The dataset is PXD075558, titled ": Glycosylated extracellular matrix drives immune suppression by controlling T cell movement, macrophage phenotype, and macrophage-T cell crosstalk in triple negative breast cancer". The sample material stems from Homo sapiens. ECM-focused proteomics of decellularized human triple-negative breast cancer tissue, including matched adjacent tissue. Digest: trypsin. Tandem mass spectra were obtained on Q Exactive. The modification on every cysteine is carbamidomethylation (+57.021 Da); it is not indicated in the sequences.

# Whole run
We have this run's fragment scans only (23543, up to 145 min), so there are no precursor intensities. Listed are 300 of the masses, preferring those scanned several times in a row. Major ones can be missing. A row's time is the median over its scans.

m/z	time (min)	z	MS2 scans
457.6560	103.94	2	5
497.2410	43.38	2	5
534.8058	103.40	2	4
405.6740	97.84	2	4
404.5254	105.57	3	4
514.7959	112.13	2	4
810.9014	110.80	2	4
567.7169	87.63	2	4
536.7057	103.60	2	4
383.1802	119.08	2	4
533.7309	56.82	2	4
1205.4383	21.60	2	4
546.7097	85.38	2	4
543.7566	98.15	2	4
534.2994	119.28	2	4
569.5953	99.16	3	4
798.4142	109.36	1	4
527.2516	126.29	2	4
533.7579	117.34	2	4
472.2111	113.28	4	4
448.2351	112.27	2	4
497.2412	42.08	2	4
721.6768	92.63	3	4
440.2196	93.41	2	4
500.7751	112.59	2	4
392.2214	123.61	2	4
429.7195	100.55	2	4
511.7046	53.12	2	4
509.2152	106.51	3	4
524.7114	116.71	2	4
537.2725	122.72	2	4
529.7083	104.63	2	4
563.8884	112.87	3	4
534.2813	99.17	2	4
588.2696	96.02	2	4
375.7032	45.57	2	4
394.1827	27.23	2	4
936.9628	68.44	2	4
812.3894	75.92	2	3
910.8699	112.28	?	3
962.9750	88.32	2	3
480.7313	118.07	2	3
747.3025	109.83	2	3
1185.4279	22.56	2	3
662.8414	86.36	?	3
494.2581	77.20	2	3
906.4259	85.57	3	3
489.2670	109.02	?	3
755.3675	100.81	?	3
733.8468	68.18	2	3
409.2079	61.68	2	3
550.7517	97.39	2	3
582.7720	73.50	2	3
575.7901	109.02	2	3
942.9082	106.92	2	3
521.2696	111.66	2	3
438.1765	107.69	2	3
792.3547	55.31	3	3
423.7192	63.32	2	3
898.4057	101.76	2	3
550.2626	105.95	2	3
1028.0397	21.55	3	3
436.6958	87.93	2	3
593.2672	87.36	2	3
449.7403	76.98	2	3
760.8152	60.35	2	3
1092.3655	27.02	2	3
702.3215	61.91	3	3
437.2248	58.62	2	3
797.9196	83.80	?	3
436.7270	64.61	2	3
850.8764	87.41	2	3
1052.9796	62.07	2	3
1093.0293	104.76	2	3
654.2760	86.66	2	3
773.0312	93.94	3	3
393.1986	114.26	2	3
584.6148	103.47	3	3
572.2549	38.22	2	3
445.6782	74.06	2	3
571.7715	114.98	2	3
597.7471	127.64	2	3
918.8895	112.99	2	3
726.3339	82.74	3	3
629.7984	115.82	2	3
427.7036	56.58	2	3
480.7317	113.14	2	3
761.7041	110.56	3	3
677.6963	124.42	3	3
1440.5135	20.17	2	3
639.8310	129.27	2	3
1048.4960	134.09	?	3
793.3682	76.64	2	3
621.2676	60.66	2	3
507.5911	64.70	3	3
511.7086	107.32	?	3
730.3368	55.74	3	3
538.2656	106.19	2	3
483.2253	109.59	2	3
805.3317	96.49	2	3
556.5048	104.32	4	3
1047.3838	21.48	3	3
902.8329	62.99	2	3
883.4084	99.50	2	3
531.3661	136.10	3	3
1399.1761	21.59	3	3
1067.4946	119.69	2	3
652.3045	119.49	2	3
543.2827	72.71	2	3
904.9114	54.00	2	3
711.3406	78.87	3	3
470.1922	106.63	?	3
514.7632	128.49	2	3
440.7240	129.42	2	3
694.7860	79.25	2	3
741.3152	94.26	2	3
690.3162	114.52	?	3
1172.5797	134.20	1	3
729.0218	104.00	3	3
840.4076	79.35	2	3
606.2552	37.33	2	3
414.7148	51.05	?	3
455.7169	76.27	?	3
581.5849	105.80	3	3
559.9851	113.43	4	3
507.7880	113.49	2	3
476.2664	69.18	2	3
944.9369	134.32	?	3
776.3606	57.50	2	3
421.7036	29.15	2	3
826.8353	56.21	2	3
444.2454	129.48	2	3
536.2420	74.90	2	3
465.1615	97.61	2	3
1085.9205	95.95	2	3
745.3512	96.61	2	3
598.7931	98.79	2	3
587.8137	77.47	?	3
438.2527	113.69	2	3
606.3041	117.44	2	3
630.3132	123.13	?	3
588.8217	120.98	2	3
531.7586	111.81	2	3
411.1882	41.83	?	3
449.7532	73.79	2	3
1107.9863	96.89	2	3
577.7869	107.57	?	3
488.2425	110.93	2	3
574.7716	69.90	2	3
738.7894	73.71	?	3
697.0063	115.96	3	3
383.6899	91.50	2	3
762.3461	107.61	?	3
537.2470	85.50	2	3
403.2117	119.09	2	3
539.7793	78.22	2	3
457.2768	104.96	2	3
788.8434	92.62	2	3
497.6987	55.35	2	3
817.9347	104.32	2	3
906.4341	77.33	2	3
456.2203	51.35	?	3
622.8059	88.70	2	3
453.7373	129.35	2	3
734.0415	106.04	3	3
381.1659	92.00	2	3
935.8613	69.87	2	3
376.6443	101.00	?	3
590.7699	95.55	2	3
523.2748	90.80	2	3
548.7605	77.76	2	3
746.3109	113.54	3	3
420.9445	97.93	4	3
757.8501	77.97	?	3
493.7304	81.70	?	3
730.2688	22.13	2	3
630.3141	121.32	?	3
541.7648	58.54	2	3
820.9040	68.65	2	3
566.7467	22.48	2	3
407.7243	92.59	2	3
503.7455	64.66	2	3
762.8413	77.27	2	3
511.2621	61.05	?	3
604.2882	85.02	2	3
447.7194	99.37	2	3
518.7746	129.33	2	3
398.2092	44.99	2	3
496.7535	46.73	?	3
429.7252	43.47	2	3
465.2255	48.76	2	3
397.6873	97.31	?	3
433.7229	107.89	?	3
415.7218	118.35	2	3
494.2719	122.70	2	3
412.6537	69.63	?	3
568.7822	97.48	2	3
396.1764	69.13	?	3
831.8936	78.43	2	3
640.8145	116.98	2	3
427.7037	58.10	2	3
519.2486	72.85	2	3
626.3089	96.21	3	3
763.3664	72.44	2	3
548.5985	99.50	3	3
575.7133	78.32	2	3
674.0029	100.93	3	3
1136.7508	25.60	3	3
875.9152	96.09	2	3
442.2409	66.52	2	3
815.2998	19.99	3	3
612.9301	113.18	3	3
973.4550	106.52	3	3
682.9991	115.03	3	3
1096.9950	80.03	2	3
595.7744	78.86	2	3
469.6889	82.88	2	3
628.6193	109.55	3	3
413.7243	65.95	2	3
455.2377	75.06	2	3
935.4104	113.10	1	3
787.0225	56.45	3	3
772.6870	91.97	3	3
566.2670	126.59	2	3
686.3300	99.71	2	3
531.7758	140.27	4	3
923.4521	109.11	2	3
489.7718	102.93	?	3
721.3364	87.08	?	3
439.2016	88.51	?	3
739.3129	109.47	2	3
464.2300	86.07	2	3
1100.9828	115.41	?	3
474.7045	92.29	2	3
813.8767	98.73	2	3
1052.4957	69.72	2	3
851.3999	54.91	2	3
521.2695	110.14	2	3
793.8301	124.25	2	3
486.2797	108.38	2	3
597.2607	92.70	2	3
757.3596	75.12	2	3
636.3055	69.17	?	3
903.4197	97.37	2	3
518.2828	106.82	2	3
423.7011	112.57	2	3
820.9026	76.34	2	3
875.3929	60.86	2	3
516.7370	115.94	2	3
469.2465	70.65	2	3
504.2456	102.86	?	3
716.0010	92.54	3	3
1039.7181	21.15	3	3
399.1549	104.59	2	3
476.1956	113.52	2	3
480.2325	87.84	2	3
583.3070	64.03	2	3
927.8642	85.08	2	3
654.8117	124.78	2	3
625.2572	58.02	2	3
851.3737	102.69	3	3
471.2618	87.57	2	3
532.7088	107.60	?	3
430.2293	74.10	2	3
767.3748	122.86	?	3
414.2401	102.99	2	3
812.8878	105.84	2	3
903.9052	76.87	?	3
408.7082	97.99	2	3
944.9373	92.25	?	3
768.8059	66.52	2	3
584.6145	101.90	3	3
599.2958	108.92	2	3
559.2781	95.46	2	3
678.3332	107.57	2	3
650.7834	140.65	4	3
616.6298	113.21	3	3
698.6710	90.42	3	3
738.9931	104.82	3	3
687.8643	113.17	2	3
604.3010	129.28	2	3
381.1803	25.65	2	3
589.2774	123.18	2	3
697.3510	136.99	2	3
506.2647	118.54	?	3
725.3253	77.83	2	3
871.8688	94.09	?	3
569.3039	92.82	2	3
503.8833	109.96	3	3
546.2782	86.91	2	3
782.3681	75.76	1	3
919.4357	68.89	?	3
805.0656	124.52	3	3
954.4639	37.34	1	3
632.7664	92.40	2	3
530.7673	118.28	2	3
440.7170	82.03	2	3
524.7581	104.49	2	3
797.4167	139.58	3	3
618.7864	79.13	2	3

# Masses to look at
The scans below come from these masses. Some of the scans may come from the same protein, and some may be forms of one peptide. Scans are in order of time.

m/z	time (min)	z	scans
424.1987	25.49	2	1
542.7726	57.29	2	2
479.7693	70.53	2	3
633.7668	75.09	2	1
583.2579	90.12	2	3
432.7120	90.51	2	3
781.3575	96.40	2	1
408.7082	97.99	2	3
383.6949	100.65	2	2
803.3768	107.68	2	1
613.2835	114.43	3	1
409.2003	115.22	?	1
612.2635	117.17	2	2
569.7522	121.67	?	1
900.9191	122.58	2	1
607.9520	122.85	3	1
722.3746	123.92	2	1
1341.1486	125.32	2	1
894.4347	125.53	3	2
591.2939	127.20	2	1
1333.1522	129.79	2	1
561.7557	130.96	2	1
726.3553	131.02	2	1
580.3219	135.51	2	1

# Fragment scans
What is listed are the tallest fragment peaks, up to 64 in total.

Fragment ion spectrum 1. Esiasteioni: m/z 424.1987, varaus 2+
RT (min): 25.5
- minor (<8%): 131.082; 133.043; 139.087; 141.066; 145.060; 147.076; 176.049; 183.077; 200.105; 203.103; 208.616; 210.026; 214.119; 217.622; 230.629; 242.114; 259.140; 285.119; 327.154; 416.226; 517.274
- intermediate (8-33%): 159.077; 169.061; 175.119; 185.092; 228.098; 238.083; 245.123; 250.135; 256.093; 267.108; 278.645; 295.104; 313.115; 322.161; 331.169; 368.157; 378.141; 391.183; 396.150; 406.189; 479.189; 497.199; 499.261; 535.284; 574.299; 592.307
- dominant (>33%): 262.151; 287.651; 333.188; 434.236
Annotation: 434.236 = y4 | 333.188 = y3 | 262.151 = y2 | 287.651 = y6-H2O(2+) | 535.284 = y5 | 175.119 = y1 | 396.150 = b5-H2O | 574.299 = y6-H2O | 592.307 = y6 | 331.169 = y7-H2O(2+) | 313.115 = b4 | 256.093 = b3 | 169.061 = b2 | 228.098 = a3 | 185.092 = internal TT-H2O | 238.083 = b3-H2O | 295.104 = b4-H2O | 245.123 = y2-NH3 | 497.199 = b6-H2O | 159.077 = internal GT | 416.226 = y4-H2O | 517.274 = y5-H2O | 259.140 = y5-H2O(2+) | 141.066 = a2 | 145.060 = internal GS | 285.119 = a4 | 131.082 = internal GT-CO | 217.622 = y4(2+) | 203.103 = internal TT | 208.616 = y4-H2O(2+)
Ranking:
1. [-17.0265]-QGSGTTASR, confident

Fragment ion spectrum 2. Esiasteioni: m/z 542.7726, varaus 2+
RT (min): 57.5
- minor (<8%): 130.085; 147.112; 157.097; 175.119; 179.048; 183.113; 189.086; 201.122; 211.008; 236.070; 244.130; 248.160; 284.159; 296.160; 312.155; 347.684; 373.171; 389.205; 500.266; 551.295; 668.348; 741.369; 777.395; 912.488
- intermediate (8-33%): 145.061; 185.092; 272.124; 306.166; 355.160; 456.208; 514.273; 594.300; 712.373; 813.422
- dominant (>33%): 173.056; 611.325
Annotation: 611.325 = y5 | 173.056 = b1 | 813.422 = y7 | 355.160 = b3-H2O | 306.166 = y5(2+) | 712.373 = y6 | 514.273 = y4 | 145.061 = a1 | 272.124 = b2 | 594.300 = y5-NH3 | 456.208 = b4-H2O | 912.488 = y8 | 175.119 = y1 | 347.684 = y6-H2O(2+) | 373.171 = b3 | 244.130 = a2 | 201.122 = internal VT | 183.113 = internal VT-H2O | 296.160 = internal TPP
Ranking:
1. [+43.0058]-EVTTPPNQR, probable

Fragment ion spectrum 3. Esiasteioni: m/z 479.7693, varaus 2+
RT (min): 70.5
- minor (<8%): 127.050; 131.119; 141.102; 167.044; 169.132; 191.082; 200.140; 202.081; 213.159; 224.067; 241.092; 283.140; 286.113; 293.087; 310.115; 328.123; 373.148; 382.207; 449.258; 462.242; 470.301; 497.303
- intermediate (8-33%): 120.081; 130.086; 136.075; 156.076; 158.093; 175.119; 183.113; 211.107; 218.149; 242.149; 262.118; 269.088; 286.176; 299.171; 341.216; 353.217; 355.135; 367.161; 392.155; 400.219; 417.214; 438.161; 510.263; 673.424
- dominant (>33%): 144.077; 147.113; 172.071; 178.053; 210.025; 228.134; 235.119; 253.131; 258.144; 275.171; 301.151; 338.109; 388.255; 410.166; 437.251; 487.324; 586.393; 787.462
Annotation: 388.255 = y3 | 172.071 = b1 | 487.324 = y4 | 258.144 = y2-NH3 | 147.113 = y1 | 144.077 = a1 | 301.151 = internal NSV | 787.462 = y7 | 275.171 = y2 | 586.393 = y5 | 130.086 = y1-NH3 | 269.088 = b2-NH3 | 673.424 = y6 | 400.219 = internal NSVV | 355.135 = b3-H2O | 341.216 = internal VLQ | 286.176 = internal SVV | 470.301 = y4-NH3 | 373.148 = b3 | 286.113 = b2 | 283.140 = internal NSV-H2O
Ranking:
1. [+43.0058]-QNSVVLQK, probable

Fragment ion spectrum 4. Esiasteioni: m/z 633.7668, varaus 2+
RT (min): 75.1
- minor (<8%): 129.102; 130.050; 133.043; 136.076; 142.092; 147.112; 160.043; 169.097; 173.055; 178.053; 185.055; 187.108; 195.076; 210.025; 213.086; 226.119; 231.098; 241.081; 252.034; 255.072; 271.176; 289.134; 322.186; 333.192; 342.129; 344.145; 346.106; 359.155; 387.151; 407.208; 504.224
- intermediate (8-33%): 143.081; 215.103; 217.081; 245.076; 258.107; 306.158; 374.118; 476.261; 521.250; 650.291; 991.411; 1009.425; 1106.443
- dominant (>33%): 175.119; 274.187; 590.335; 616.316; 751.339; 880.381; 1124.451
Annotation: 751.339 = y6 | 1124.451 = y9 | 880.381 = y7 | 175.119 = y1 | 245.076 = internal DE | 1009.425 = y8 | 143.081 = b1 | 521.250 = y4 | 258.107 = b2 | 650.291 = y5 | 1106.443 = y9-H2O | 374.118 = internal DEE | 217.081 = internal DE-CO | 991.411 = y8-H2O | 306.158 = y2 | 407.208 = y3 | 387.151 = b3 | 504.224 = y4-NH3 | 359.155 = a3 | 231.098 = internal ET | 213.086 = internal ET-H2O | 289.134 = y2-NH3
Ranking:
1. [+43.0058]-VDEETENTMR, likely

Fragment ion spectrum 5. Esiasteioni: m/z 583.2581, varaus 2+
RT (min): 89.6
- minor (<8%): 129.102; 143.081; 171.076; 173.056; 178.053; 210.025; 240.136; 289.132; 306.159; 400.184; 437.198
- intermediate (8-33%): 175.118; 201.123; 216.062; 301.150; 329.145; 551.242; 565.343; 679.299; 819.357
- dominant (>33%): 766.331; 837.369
Annotation: 837.369 = y7 | 766.331 = y6 | 301.150 = a3 | 329.145 = b3 | 175.118 = y1 | 216.062 = b2 | 679.299 = y5 | 551.242 = y4 | 819.357 = y7-H2O | 306.159 = y2 | 400.184 = b4 | 437.198 = y3 | 289.132 = y2-NH3
Ranking:
1. [+43.0058]-GDIASQNMMR, probable

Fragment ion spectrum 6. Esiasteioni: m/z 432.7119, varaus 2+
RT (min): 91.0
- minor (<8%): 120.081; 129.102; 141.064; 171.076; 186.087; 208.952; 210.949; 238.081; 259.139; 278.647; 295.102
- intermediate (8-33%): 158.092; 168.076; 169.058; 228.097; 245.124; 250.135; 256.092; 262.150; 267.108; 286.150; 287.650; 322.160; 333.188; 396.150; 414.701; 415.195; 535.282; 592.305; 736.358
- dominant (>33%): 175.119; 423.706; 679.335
Compared with scan 1, this peptide measures about 17.03 Da heavier. Recurring here: that scan's y1, y2, y3, y5 and y6. Shifted by that mass: scan 1's b2 to 186.087.
Annotation: 423.706 = parent-H2O(2+) | 679.335 = y7 | 175.119 = y1 | 333.188 = y3 | 168.076 = b2-H2O | 592.305 = y6 | 736.358 = y8 | 535.282 = y5 | 262.150 = y2 | 287.650 = y6-H2O(2+) | 158.092 = a2 | 245.124 = a3 | 256.092 = b3-NH3 | 169.058 = b2-NH3 | 259.139 = y5-H2O(2+) | 186.087 = b2
Ranking:
1. QGSGTTASR, confident

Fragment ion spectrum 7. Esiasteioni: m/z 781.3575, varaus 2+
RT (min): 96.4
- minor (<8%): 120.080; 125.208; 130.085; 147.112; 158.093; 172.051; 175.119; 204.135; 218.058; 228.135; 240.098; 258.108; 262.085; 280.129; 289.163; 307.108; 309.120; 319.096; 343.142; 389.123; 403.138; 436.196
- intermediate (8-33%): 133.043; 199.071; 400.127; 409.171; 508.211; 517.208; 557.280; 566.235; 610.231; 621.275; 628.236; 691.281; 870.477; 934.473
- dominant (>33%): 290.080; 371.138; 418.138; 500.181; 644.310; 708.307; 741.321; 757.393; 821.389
Annotation: 708.307 = y6 | 644.310 = y6-CH4SO | 371.138 = b3 | 757.393 = y7-CH4SO | 821.389 = y7 | 741.321 = b6 | 418.138 = internal CEQ | 500.181 = b4 | 290.080 = internal CE | 628.236 = b5 | 870.477 = y8-CH4SO | 621.275 = y5 | 133.043 = immonium C(cam) | 934.473 = y8 | 557.280 = y5-CH4SO | 400.127 = internal CEQ-H2O | 517.208 = internal VCEQ | 610.231 = b5-H2O | 691.281 = y6-NH3 | 258.108 = internal EQ | 240.098 = internal EQ-H2O | 343.142 = a3 | 436.196 = y3 | 262.085 = internal M[+15.9949]N | 175.119 = y1 | 289.163 = y2 | 158.093 = y1-NH3
Ranking:
1. [-17.0265]-QVCEQLISGQM[+15.9949]NR, confident

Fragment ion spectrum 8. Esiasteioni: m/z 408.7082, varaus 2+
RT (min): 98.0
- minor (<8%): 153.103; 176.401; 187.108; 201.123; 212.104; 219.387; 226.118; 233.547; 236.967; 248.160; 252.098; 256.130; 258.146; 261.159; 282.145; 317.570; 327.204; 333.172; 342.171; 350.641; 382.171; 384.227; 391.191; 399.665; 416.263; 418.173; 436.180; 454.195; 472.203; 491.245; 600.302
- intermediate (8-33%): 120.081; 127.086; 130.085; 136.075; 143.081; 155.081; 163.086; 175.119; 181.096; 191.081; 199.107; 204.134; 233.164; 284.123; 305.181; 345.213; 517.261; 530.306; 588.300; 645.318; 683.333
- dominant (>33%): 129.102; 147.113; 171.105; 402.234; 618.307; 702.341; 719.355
Annotation: 719.355 = y7 | 402.234 = y4 | 618.307 = y6 | 129.102 = y1-H2O | 147.113 = y1 | 199.107 = b2 | 130.085 = y1-NH3 | 345.213 = y3 | 517.261 = y5 | 181.096 = b2-H2O | 155.081 = internal GP | 127.086 = internal GP-CO | 384.227 = y4-H2O | 472.203 = b5 | 600.302 = y6-H2O | 256.130 = internal GPT | 327.204 = y3-H2O | 282.145 = b3-H2O | 248.160 = y2 | 454.195 = b5-H2O
Ranking:
1. PTTDGPTK, confident

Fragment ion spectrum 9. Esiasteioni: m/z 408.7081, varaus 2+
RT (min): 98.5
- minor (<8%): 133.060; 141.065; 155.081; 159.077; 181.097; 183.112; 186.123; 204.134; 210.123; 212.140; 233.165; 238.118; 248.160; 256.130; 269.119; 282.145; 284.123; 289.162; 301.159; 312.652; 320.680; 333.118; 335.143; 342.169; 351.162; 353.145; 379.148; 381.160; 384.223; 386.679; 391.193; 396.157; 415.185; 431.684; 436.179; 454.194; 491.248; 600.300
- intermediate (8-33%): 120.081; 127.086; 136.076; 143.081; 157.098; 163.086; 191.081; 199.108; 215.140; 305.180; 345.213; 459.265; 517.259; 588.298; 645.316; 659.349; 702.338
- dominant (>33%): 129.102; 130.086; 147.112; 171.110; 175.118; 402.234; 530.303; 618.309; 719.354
The same precursor as scan 8. Shared peaks include scan 8's b2, y1, y2, y3, y4, y5, y6 and y7.
Annotation: 719.354 = y7 | 402.234 = y4 | 129.102 = y1-H2O | 618.309 = y6 | 171.110 = a2 | 130.086 = y1-NH3 | 147.112 = y1 | 702.338 = y7-NH3 | 517.259 = y5 | 199.108 = b2 | 127.086 = internal GP-CO | 345.213 = y3 | 155.081 = internal GP | 256.130 = internal GPT | 181.097 = b2-H2O | 415.185 = b4 | 600.300 = y6-H2O | 454.194 = b5-H2O | 282.145 = b3-H2O | 238.118 = internal GPT-H2O | 248.160 = y2 | 384.223 = y4-H2O
Ranking:
1. PTTDGPTK, confident

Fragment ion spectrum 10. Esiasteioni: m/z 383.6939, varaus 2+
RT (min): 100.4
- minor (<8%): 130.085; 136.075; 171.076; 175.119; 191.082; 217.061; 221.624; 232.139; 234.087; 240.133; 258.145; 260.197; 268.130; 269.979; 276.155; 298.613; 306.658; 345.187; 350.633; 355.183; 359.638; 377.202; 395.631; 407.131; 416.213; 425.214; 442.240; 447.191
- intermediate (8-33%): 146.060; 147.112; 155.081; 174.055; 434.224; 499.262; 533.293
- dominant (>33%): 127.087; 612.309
Annotation: 612.309 = y6 | 127.087 = a2 | 155.081 = b2 | 499.262 = y5 | 442.240 = y4 | 221.624 = y4(2+) | 175.119 = y1 | 306.658 = y6(2+) | 425.214 = y4-NH3 | 345.187 = y3 | 171.076 = internal P[+15.9949]G | 232.139 = y2 | 268.130 = b3 | 240.133 = a3 | 355.183 = y7(2+)
Ranking:
1. GPP[+15.9949]GPP[+15.9949]GR, likely

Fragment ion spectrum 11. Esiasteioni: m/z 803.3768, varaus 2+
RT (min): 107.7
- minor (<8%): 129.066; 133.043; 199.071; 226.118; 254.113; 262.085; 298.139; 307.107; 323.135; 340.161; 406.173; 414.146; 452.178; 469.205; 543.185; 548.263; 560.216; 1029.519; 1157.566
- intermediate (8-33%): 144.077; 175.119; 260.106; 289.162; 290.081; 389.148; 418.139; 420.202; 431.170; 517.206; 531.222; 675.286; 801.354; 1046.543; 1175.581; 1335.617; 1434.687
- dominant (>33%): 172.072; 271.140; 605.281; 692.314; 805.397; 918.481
Annotation: 692.314 = y6 | 805.397 = y7 | 172.072 = b1 | 605.281 = y5 | 918.481 = y8 | 271.140 = b2 | 418.139 = internal CEQ | 1335.617 = y11 | 1046.543 = y9 | 1175.581 = y10 | 1434.687 = y12 | 517.206 = internal VCEQ | 144.077 = a1 | 801.354 = b6 | 290.081 = internal CE | 175.119 = y1 | 260.106 = internal VC | 420.202 = y3 | 431.170 = b3 | 389.148 = internal VCE | 675.286 = y6-NH3 | 289.162 = y2 | 531.222 = internal CEQL | 414.146 = b3-NH3 | 1029.519 = y9-NH3 | 548.263 = y4 | 560.216 = b4 | 543.185 = b4-NH3 | 133.043 = immonium C(cam) | 254.113 = b2-NH3 | 1157.566 = y10-H2O | 262.085 = internal CE-CO
Ranking:
1. [+43.0058]-QVCEQLISGQMNR, probable

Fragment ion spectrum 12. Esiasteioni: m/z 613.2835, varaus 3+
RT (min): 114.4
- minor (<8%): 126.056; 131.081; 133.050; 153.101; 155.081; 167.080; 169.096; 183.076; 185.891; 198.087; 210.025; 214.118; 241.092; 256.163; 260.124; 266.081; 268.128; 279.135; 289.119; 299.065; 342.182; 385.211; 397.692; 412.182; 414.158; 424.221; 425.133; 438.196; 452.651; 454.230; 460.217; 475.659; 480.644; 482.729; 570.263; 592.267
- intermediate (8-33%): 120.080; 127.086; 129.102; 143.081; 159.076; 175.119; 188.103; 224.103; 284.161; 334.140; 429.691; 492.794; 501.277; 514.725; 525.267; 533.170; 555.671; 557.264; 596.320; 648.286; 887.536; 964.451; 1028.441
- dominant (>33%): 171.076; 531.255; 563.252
Annotation: 563.252 = y11(2+) | 531.255 = y11-CH4SO(2+) | 964.451 = y10-CH4SO | 648.286 = y13(2+) | 1028.441 = y10 | 525.267 = b6-H2O | 175.119 = y1 | 514.725 = y10(2+) | 557.264 = y5 | 429.691 = y8(2+) | 159.076 = b2 | 284.161 = internal P[+15.9949]GL | 454.230 = internal P[+15.9949]GLP[+15.9949]G | 268.128 = internal P[+15.9949]GP | 482.729 = y10-CH4SO(2+) | 438.196 = internal P[+15.9949]GPP[+15.9949]G | 412.182 = b5-H2O | 460.217 = y4 | 260.124 = b3 | 279.135 = y5(2+) | 397.692 = y8-CH4SO(2+) | 131.081 = a2
Ranking:
1. TGTP[+15.9949]GLP[+15.9949]GPP[+15.9949]GPM[+15.9949]GPP[+15.9949]GDR, possible
2. TGTP[+15.9949]GLP[+15.9949]GPP[+15.9949]GP[+15.9949]MGPP[+15.9949]GDR, unlikely
Too few site-determining ions to place the modification firmly.

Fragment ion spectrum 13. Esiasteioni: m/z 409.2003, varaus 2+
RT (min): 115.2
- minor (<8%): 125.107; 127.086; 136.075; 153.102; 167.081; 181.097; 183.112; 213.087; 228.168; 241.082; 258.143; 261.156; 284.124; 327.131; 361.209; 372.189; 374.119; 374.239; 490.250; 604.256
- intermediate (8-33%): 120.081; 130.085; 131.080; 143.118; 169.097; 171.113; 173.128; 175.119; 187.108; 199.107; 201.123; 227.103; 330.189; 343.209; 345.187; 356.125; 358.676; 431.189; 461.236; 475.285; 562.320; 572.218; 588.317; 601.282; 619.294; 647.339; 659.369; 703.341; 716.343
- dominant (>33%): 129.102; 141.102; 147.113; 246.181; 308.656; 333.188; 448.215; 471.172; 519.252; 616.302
Annotation: 246.181 = y2 | 471.172 = internal PEED | 129.102 = y1-H2O | 147.113 = y1 | 171.113 = a2 | 619.294 = y5 | 358.676 = y6(2+) | 130.085 = y1-NH3 | 199.107 = b2 | 716.343 = y6 | 572.218 = b5 | 601.282 = y5-H2O | 490.250 = y4 | 374.119 = internal EED | 361.209 = y3 | 181.097 = b2-H2O
Ranking:
1. TPEEDVK, confident

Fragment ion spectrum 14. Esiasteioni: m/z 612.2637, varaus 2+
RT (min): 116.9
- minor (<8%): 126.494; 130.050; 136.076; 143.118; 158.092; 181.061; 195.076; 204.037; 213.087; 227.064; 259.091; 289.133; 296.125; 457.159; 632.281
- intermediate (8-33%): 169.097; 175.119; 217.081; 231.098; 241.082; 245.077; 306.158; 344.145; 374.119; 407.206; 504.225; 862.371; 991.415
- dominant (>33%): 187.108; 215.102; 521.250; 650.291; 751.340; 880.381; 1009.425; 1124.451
Annotation: 751.340 = y6 | 1009.425 = y8 | 1124.451 = y9 | 880.381 = y7 | 215.102 = b2 | 521.250 = y4 | 650.291 = y5 | 187.108 = a2 | 862.371 = y7-H2O | 245.077 = internal DE | 991.415 = y8-H2O | 175.119 = y1 | 217.081 = internal DE-CO | 306.158 = y2 | 231.098 = internal ET | 407.206 = y3 | 241.082 = internal EE-H2O | 344.145 = b3 | 504.225 = y4-NH3 | 374.119 = internal DEE | 632.281 = y5-H2O | 259.091 = internal EE | 213.087 = internal ET-H2O | 289.133 = y2-NH3 | 227.064 = internal DE-H2O | 158.092 = y1-NH3
Ranking:
1. VDEETENTMR, confident

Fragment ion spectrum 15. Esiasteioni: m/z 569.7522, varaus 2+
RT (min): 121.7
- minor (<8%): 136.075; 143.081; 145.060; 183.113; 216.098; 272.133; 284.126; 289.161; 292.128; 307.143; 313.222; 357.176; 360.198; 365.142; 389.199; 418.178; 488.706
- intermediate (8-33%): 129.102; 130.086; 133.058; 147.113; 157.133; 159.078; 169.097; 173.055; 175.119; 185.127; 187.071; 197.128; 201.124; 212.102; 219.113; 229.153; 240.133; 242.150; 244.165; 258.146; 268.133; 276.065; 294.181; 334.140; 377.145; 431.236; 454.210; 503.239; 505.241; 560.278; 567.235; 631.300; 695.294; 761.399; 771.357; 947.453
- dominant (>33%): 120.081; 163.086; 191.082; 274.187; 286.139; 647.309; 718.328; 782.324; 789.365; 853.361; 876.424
Annotation: 718.328 = y6-CH4SO | 789.365 = y7-CH4SO | 782.324 = y6 | 286.139 = b3 | 853.361 = y7 | 175.119 = y1 | 567.235 = y4 | 631.300 = y5-CH4SO | 503.239 = y4-CH4SO | 258.146 = a3 | 695.294 = y5 | 173.055 = b2 | 145.060 = a2 | 418.178 = y7-H2O(2+) | 357.176 = b4
Ranking:
1. GDIASQNM[+15.9949]MR, possible
2. GDIASQNMM[+15.9949]R, possible
Too few site-determining ions to place the modification firmly.

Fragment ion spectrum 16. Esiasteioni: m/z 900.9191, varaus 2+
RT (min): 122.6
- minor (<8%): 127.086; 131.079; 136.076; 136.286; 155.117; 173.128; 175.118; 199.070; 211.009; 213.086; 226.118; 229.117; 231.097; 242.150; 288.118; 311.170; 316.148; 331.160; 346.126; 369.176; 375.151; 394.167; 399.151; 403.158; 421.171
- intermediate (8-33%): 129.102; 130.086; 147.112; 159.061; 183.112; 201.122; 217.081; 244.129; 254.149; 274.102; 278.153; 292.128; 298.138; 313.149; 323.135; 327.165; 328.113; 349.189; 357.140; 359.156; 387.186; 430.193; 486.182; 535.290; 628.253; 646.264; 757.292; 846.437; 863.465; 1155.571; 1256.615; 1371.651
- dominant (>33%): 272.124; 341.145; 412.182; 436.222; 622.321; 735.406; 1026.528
Annotation: 341.145 = b3-H2O | 622.321 = y6 | 436.222 = y4 | 1026.528 = y9 | 272.124 = b2 | 412.182 = b4-H2O | 735.406 = y7 | 1371.651 = y12 | 278.153 = y2 | 359.156 = b3 | 863.465 = y8 | 535.290 = y5 | 1155.571 = y10 | 1256.615 = y11 | 201.122 = internal LS | 147.112 = y1 | 387.186 = internal LSAD | 646.264 = b6 | 757.292 = b7-H2O | 349.189 = y3 | 292.128 = internal YQ | 628.253 = b6-H2O | 274.102 = internal SAD | 130.086 = y1-NH3 | 183.112 = internal LS-H2O | 129.102 = y1-H2O | 217.081 = internal DT | 328.113 = internal DTE-H2O | 846.437 = y8-NH3 | 430.193 = b4 | 244.129 = a2 | 136.076 = immonium Y | 288.118 = internal ADT | 231.097 = internal TE | 173.128 = internal LS-CO | 421.171 = internal EYQ | 375.151 = internal SADT | 346.126 = internal DTE | 403.158 = internal EYQ-H2O | 331.160 = a3 | 213.086 = internal TE-H2O | 199.070 = internal DT-H2O | 242.150 = internal QI
Ranking:
1. [+43.0058]-DLSADTEYQISVSAMK, probable

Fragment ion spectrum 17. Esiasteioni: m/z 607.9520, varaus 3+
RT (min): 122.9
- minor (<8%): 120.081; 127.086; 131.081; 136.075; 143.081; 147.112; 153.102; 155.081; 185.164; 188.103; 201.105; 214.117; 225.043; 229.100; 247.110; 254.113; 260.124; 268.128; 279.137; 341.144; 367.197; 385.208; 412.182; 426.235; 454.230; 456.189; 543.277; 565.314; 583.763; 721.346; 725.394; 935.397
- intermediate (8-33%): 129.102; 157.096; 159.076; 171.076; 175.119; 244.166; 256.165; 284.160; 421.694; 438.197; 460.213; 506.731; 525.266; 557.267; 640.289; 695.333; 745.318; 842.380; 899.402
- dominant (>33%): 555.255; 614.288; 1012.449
Annotation: 555.255 = y11(2+) | 1012.449 = y10 | 614.288 = y6 | 557.267 = y5 | 171.076 = internal P[+15.9949]G | 525.266 = b6-H2O | 842.380 = y8 | 640.289 = y13(2+) | 175.119 = y1 | 460.213 = y4 | 899.402 = y9 | 506.731 = y10(2+) | 421.694 = y8(2+) | 438.197 = internal P[+15.9949]GPP[+15.9949]G | 695.333 = b8-H2O | 284.160 = internal P[+15.9949]GL | 159.076 = b2 | 268.128 = internal P[+15.9949]GP | 127.086 = internal GP-CO | 143.081 = internal P[+15.9949]G-CO | 279.137 = y5(2+) | 543.277 = b6 | 260.124 = b3 | 454.230 = internal P[+15.9949]GLP[+15.9949]G | 583.763 = y12(2+) | 155.081 = internal GP | 201.105 = internal PM-CO | 412.182 = b5-H2O | 131.081 = a2 | 456.189 = internal P[+15.9949]GPMG | 385.208 = internal TP[+15.9949]GL | 229.100 = internal PM
Ranking:
1. TGTP[+15.9949]GLP[+15.9949]GPP[+15.9949]GPMGPP[+15.9949]GDR, likely

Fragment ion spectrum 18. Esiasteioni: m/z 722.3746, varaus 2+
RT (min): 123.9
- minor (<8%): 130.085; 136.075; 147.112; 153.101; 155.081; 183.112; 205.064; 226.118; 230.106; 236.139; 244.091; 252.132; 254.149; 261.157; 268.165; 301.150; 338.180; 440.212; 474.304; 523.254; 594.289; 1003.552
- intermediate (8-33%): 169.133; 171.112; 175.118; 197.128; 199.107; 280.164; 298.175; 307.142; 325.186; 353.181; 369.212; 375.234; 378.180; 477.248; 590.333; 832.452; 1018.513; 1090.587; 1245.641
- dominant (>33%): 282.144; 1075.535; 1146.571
Annotation: 1146.571 = y11 | 1075.535 = y10 | 298.175 = b3 | 1245.641 = y12 | 1018.513 = y9 | 199.107 = b2 | 171.112 = a2 | 832.452 = y7 | 169.133 = internal PV-CO | 280.164 = b3-H2O | 197.128 = internal PV | 325.186 = internal PVAG | 175.118 = y1 | 369.212 = b4 | 375.234 = y3 | 594.289 = b7-H2O | 268.165 = internal PVA | 474.304 = y4 | 244.091 = internal GGE
Ranking:
1. TPVAGGETQEVTVR, confident

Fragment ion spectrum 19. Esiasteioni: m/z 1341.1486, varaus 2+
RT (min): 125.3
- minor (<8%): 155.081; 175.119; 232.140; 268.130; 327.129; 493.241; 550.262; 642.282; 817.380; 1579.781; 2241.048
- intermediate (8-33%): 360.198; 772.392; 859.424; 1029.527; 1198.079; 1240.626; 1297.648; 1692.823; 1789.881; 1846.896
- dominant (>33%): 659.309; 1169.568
Annotation: 659.309 = y6 | 859.424 = y8 | 1789.881 = y18 | 1846.896 = y19 | 1297.648 = y13 | 1692.823 = y17 | 1029.527 = y10 | 772.392 = y7 | 360.198 = y3 | 1240.626 = y12 | 1579.781 = y16 | 550.262 = internal PP[+15.9949]GPQG | 493.241 = internal PP[+15.9949]GPQ | 642.282 = y6-NH3 | 232.140 = y2 | 817.380 = b9-H2O | 175.119 = y1 | 268.130 = b3-H2O | 155.081 = internal GP
Ranking:
1. GDIGPP[+15.9949]GPQGPP[+15.9949]GPQGPNGLSIP[+15.9949]GEQGR, unlikely

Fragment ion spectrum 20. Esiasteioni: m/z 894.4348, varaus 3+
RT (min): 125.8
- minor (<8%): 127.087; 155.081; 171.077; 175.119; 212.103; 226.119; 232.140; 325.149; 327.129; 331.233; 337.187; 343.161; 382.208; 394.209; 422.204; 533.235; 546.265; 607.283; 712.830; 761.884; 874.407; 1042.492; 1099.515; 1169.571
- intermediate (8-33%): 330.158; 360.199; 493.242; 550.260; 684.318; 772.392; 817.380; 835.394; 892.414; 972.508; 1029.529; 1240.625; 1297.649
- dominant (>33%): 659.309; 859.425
Annotation: 659.309 = y6 | 859.425 = y8 | 1029.529 = y10 | 550.260 = internal PP[+15.9949]GPQG | 330.158 = y6(2+) | 772.392 = y7 | 1240.625 = y12 | 1297.649 = y13 | 817.380 = b9-H2O | 972.508 = y9 | 493.242 = internal PP[+15.9949]GPQ | 892.414 = b10 | 835.394 = b9 | 360.199 = y3 | 546.265 = y5 | 874.407 = b10-H2O | 422.204 = b5-H2O | 127.087 = internal GP-CO | 325.149 = b4-H2O | 343.161 = b4 | 212.103 = internal PN | 226.119 = internal PQ | 761.884 = y15(2+) | 232.140 = y2 | 382.208 = internal PNGL | 175.119 = y1 | 171.077 = internal P[+15.9949]G | 155.081 = internal GP
Ranking:
1. GDIGPP[+15.9949]GPQGPP[+15.9949]GPQGPNGLSIP[+15.9949]GEQGR, likely

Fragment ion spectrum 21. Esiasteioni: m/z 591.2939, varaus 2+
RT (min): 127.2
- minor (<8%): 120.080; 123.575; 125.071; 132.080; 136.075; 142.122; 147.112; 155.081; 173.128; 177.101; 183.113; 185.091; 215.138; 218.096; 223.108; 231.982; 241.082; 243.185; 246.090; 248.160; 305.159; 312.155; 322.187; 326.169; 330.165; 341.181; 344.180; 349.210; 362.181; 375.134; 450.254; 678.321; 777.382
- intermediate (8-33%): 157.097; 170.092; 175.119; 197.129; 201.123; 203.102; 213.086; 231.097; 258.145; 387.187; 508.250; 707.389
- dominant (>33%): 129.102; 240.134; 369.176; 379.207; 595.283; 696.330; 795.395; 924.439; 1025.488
Annotation: 696.330 = y6 | 795.395 = y7 | 1025.488 = y9 | 129.102 = a1 | 924.439 = y8 | 595.283 = y5 | 240.134 = b2-H2O | 369.176 = b3-H2O | 379.207 = y3 | 157.097 = b1 | 231.097 = internal TE | 175.119 = y1 | 387.187 = b3 | 258.145 = b2 | 201.123 = internal VT | 203.102 = internal TE-CO | 508.250 = y4 | 213.086 = internal TE-H2O | 330.165 = internal TEV | 678.321 = y6-H2O | 777.382 = y7-H2O | 362.181 = y3-NH3 | 120.080 = immonium F | 322.187 = y2 | 305.159 = y2-NH3 | 173.128 = internal VT-CO | 312.155 = internal TEV-H2O | 183.113 = internal VT-H2O
Ranking:
1. [+43.0058]-ITEVTSEGFR, probable

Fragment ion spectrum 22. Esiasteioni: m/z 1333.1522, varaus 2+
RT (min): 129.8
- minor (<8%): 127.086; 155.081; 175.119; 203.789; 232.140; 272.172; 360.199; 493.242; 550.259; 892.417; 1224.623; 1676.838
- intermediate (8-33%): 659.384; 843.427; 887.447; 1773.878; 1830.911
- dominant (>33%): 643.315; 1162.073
Annotation: 643.315 = y6 | 1162.073 = y24(2+) | 1830.911 = y19 | 843.427 = y8 | 1773.878 = y18 | 887.447 = y18(2+) | 360.199 = y3 | 493.242 = internal PP[+15.9949]GPQ | 550.259 = internal PP[+15.9949]GPQG | 892.417 = b10 | 1676.838 = y17 | 1224.623 = y12 | 232.140 = y2 | 175.119 = y1 | 155.081 = internal GP | 127.086 = internal GP-CO
Ranking:
1. GDIGPP[+15.9949]GPQGPP[+15.9949]GPQGPNGLSIPGEQGR, unlikely

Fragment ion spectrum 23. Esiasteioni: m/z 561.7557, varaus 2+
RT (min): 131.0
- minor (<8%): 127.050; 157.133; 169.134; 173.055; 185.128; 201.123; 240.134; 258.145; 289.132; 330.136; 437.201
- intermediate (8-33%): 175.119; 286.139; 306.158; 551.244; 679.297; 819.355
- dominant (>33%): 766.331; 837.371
Relative to scan 5, this peptide measures about 43.00 Da lighter. Shared peaks include that scan's y1, y2, y3, y4, y5, y6 and y7. Moved by the same mass: that scan's b2 to 173.055, b3 to 286.139.
Annotation: 766.331 = y6 | 837.371 = y7 | 286.139 = b3 | 551.244 = y4 | 175.119 = y1 | 819.355 = y7-H2O | 679.297 = y5 | 306.158 = y2 | 437.201 = y3 | 157.133 = internal IA-CO | 258.145 = a3 | 289.132 = y2-NH3 | 173.055 = b2 | 185.128 = internal IA
Ranking:
1. GDIASQNMMR, confident

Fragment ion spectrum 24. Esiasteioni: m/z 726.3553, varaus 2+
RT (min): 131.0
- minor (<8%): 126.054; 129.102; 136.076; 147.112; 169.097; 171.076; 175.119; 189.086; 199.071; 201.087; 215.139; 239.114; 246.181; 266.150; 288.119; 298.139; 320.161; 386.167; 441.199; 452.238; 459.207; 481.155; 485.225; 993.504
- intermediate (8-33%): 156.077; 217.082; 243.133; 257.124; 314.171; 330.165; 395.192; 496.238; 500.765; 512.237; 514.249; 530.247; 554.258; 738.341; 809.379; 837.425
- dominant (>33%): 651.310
Annotation: 651.310 = y6 | 738.341 = y7 | 217.082 = b2 | 809.379 = y8 | 314.171 = internal LEA | 554.258 = y5 | 243.133 = internal EL | 395.192 = internal PPAE | 330.165 = b3 | 512.237 = b5-H2O | 530.247 = b5 | 257.124 = y2 | 156.077 = y1 | 496.238 = internal PPAET | 189.086 = a2 | 993.504 = y10 | 459.207 = b4 | 441.199 = b4-H2O | 201.087 = internal EA | 239.114 = y2-H2O | 386.167 = y3 | 215.139 = internal EL-CO | 266.150 = internal PPA | 298.139 = internal PAE | 199.071 = b2-H2O | 169.097 = internal PA
Ranking:
1. SELEAIASPPAETH, confident

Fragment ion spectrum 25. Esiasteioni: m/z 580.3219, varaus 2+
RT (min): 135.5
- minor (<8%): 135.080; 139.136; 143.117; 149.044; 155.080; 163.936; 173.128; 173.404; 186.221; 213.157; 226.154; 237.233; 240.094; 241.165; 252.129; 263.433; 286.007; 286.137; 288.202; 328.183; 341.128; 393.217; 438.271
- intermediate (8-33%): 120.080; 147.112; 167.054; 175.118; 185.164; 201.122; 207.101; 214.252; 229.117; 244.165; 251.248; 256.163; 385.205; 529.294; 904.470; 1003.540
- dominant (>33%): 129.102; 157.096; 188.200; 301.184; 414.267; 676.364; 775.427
Annotation: 129.102 = a1 | 414.267 = y4 | 157.096 = b1 | 301.184 = y3 | 775.427 = y7 | 676.364 = y6 | 904.470 = y8 | 229.117 = internal VE | 256.163 = b2 | 147.112 = y1 | 1003.540 = y9 | 244.165 = y2 | 529.294 = y5 | 201.122 = internal VE-CO | 385.205 = b3 | 120.080 = immonium F | 286.137 = internal DIG | 226.154 = y2-H2O | 155.080 = internal GP | 328.183 = internal VEV
Ranking:
1. [+43.0058]-IVEVFDIGPK, probable

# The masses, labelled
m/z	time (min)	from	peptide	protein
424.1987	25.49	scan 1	[-17.0265]-QGSGTTASR	COL12A1
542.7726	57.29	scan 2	[+43.0058]-EVTTPPNQR	COL12A1
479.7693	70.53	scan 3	[+43.0058]-QNSVVLQK	COL12A1
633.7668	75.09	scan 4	[+43.0058]-VDEETENTMR (uncertain)	COL12A1, if the peptide is right
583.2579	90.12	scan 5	[+43.0058]-GDIASQNMMR	COL12A1
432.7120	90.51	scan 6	QGSGTTASR	COL12A1
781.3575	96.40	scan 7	[-17.0265]-QVCEQLISGQM[+15.9949]NR	COL12A1
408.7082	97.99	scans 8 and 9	PTTDGPTK	COL12A1
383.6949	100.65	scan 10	GPP[+15.9949]GPP[+15.9949]GR (uncertain)	COL12A1 (or a close relative), if the peptide is right
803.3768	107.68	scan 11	[+43.0058]-QVCEQLISGQMNR	COL12A1
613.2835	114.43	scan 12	TGTP[+15.9949]GLP[+15.9949]GPP[+15.9949]GPM[+15.9949]GPP[+15.9949]GDR (uncertain)	COL12A1, if the peptide is right
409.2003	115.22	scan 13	TPEEDVK	COL12A1
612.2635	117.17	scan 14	VDEETENTMR	COL12A1
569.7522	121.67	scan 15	GDIASQNM[+15.9949]MR (site uncertain)	COL12A1
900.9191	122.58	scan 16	[+43.0058]-DLSADTEYQISVSAMK	COL12A1
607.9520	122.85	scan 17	TGTP[+15.9949]GLP[+15.9949]GPP[+15.9949]GPMGPP[+15.9949]GDR (uncertain)	COL12A1, if the peptide is right
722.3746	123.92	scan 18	TPVAGGETQEVTVR	COL12A1
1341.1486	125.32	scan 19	GDIGPP[+15.9949]GPQGPP[+15.9949]GPQGPNGLSIP[+15.9949]GEQGR (only a guess)	COL12A1, if the peptide is right
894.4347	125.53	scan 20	GDIGPP[+15.9949]GPQGPP[+15.9949]GPQGPNGLSIP[+15.9949]GEQGR (uncertain)	COL12A1, if the peptide is right
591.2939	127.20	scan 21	[+43.0058]-ITEVTSEGFR	COL12A1
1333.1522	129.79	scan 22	GDIGPP[+15.9949]GPQGPP[+15.9949]GPQGPNGLSIPGEQGR (only a guess)	COL12A1, if the peptide is right
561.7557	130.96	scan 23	GDIASQNMMR	COL12A1
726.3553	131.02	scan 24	SELEAIASPPAETH	COL12A1
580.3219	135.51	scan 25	[+43.0058]-IVEVFDIGPK	COL12A1

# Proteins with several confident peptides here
- Scans 1, 2, 3, 5, 6, 7, 8, 9, 11, 13, 14, 15, 16, 18, 21, 23, 24 and 25: 13 peptides of Collagen alpha-1(XII) chain (COL12A1, Q99715). These scans cover residues 61-68, 393-408, 582-595, 767-775, 849-862, 1004-1013, 1078-1086, 1225-1234, 1602-1608, 1663-1672, 1805-1812, 2896-2905 and 2910-2922 of its 3063 residues. Scans 4, 10, 12, 17, 19, 20 and 22 may belong here too.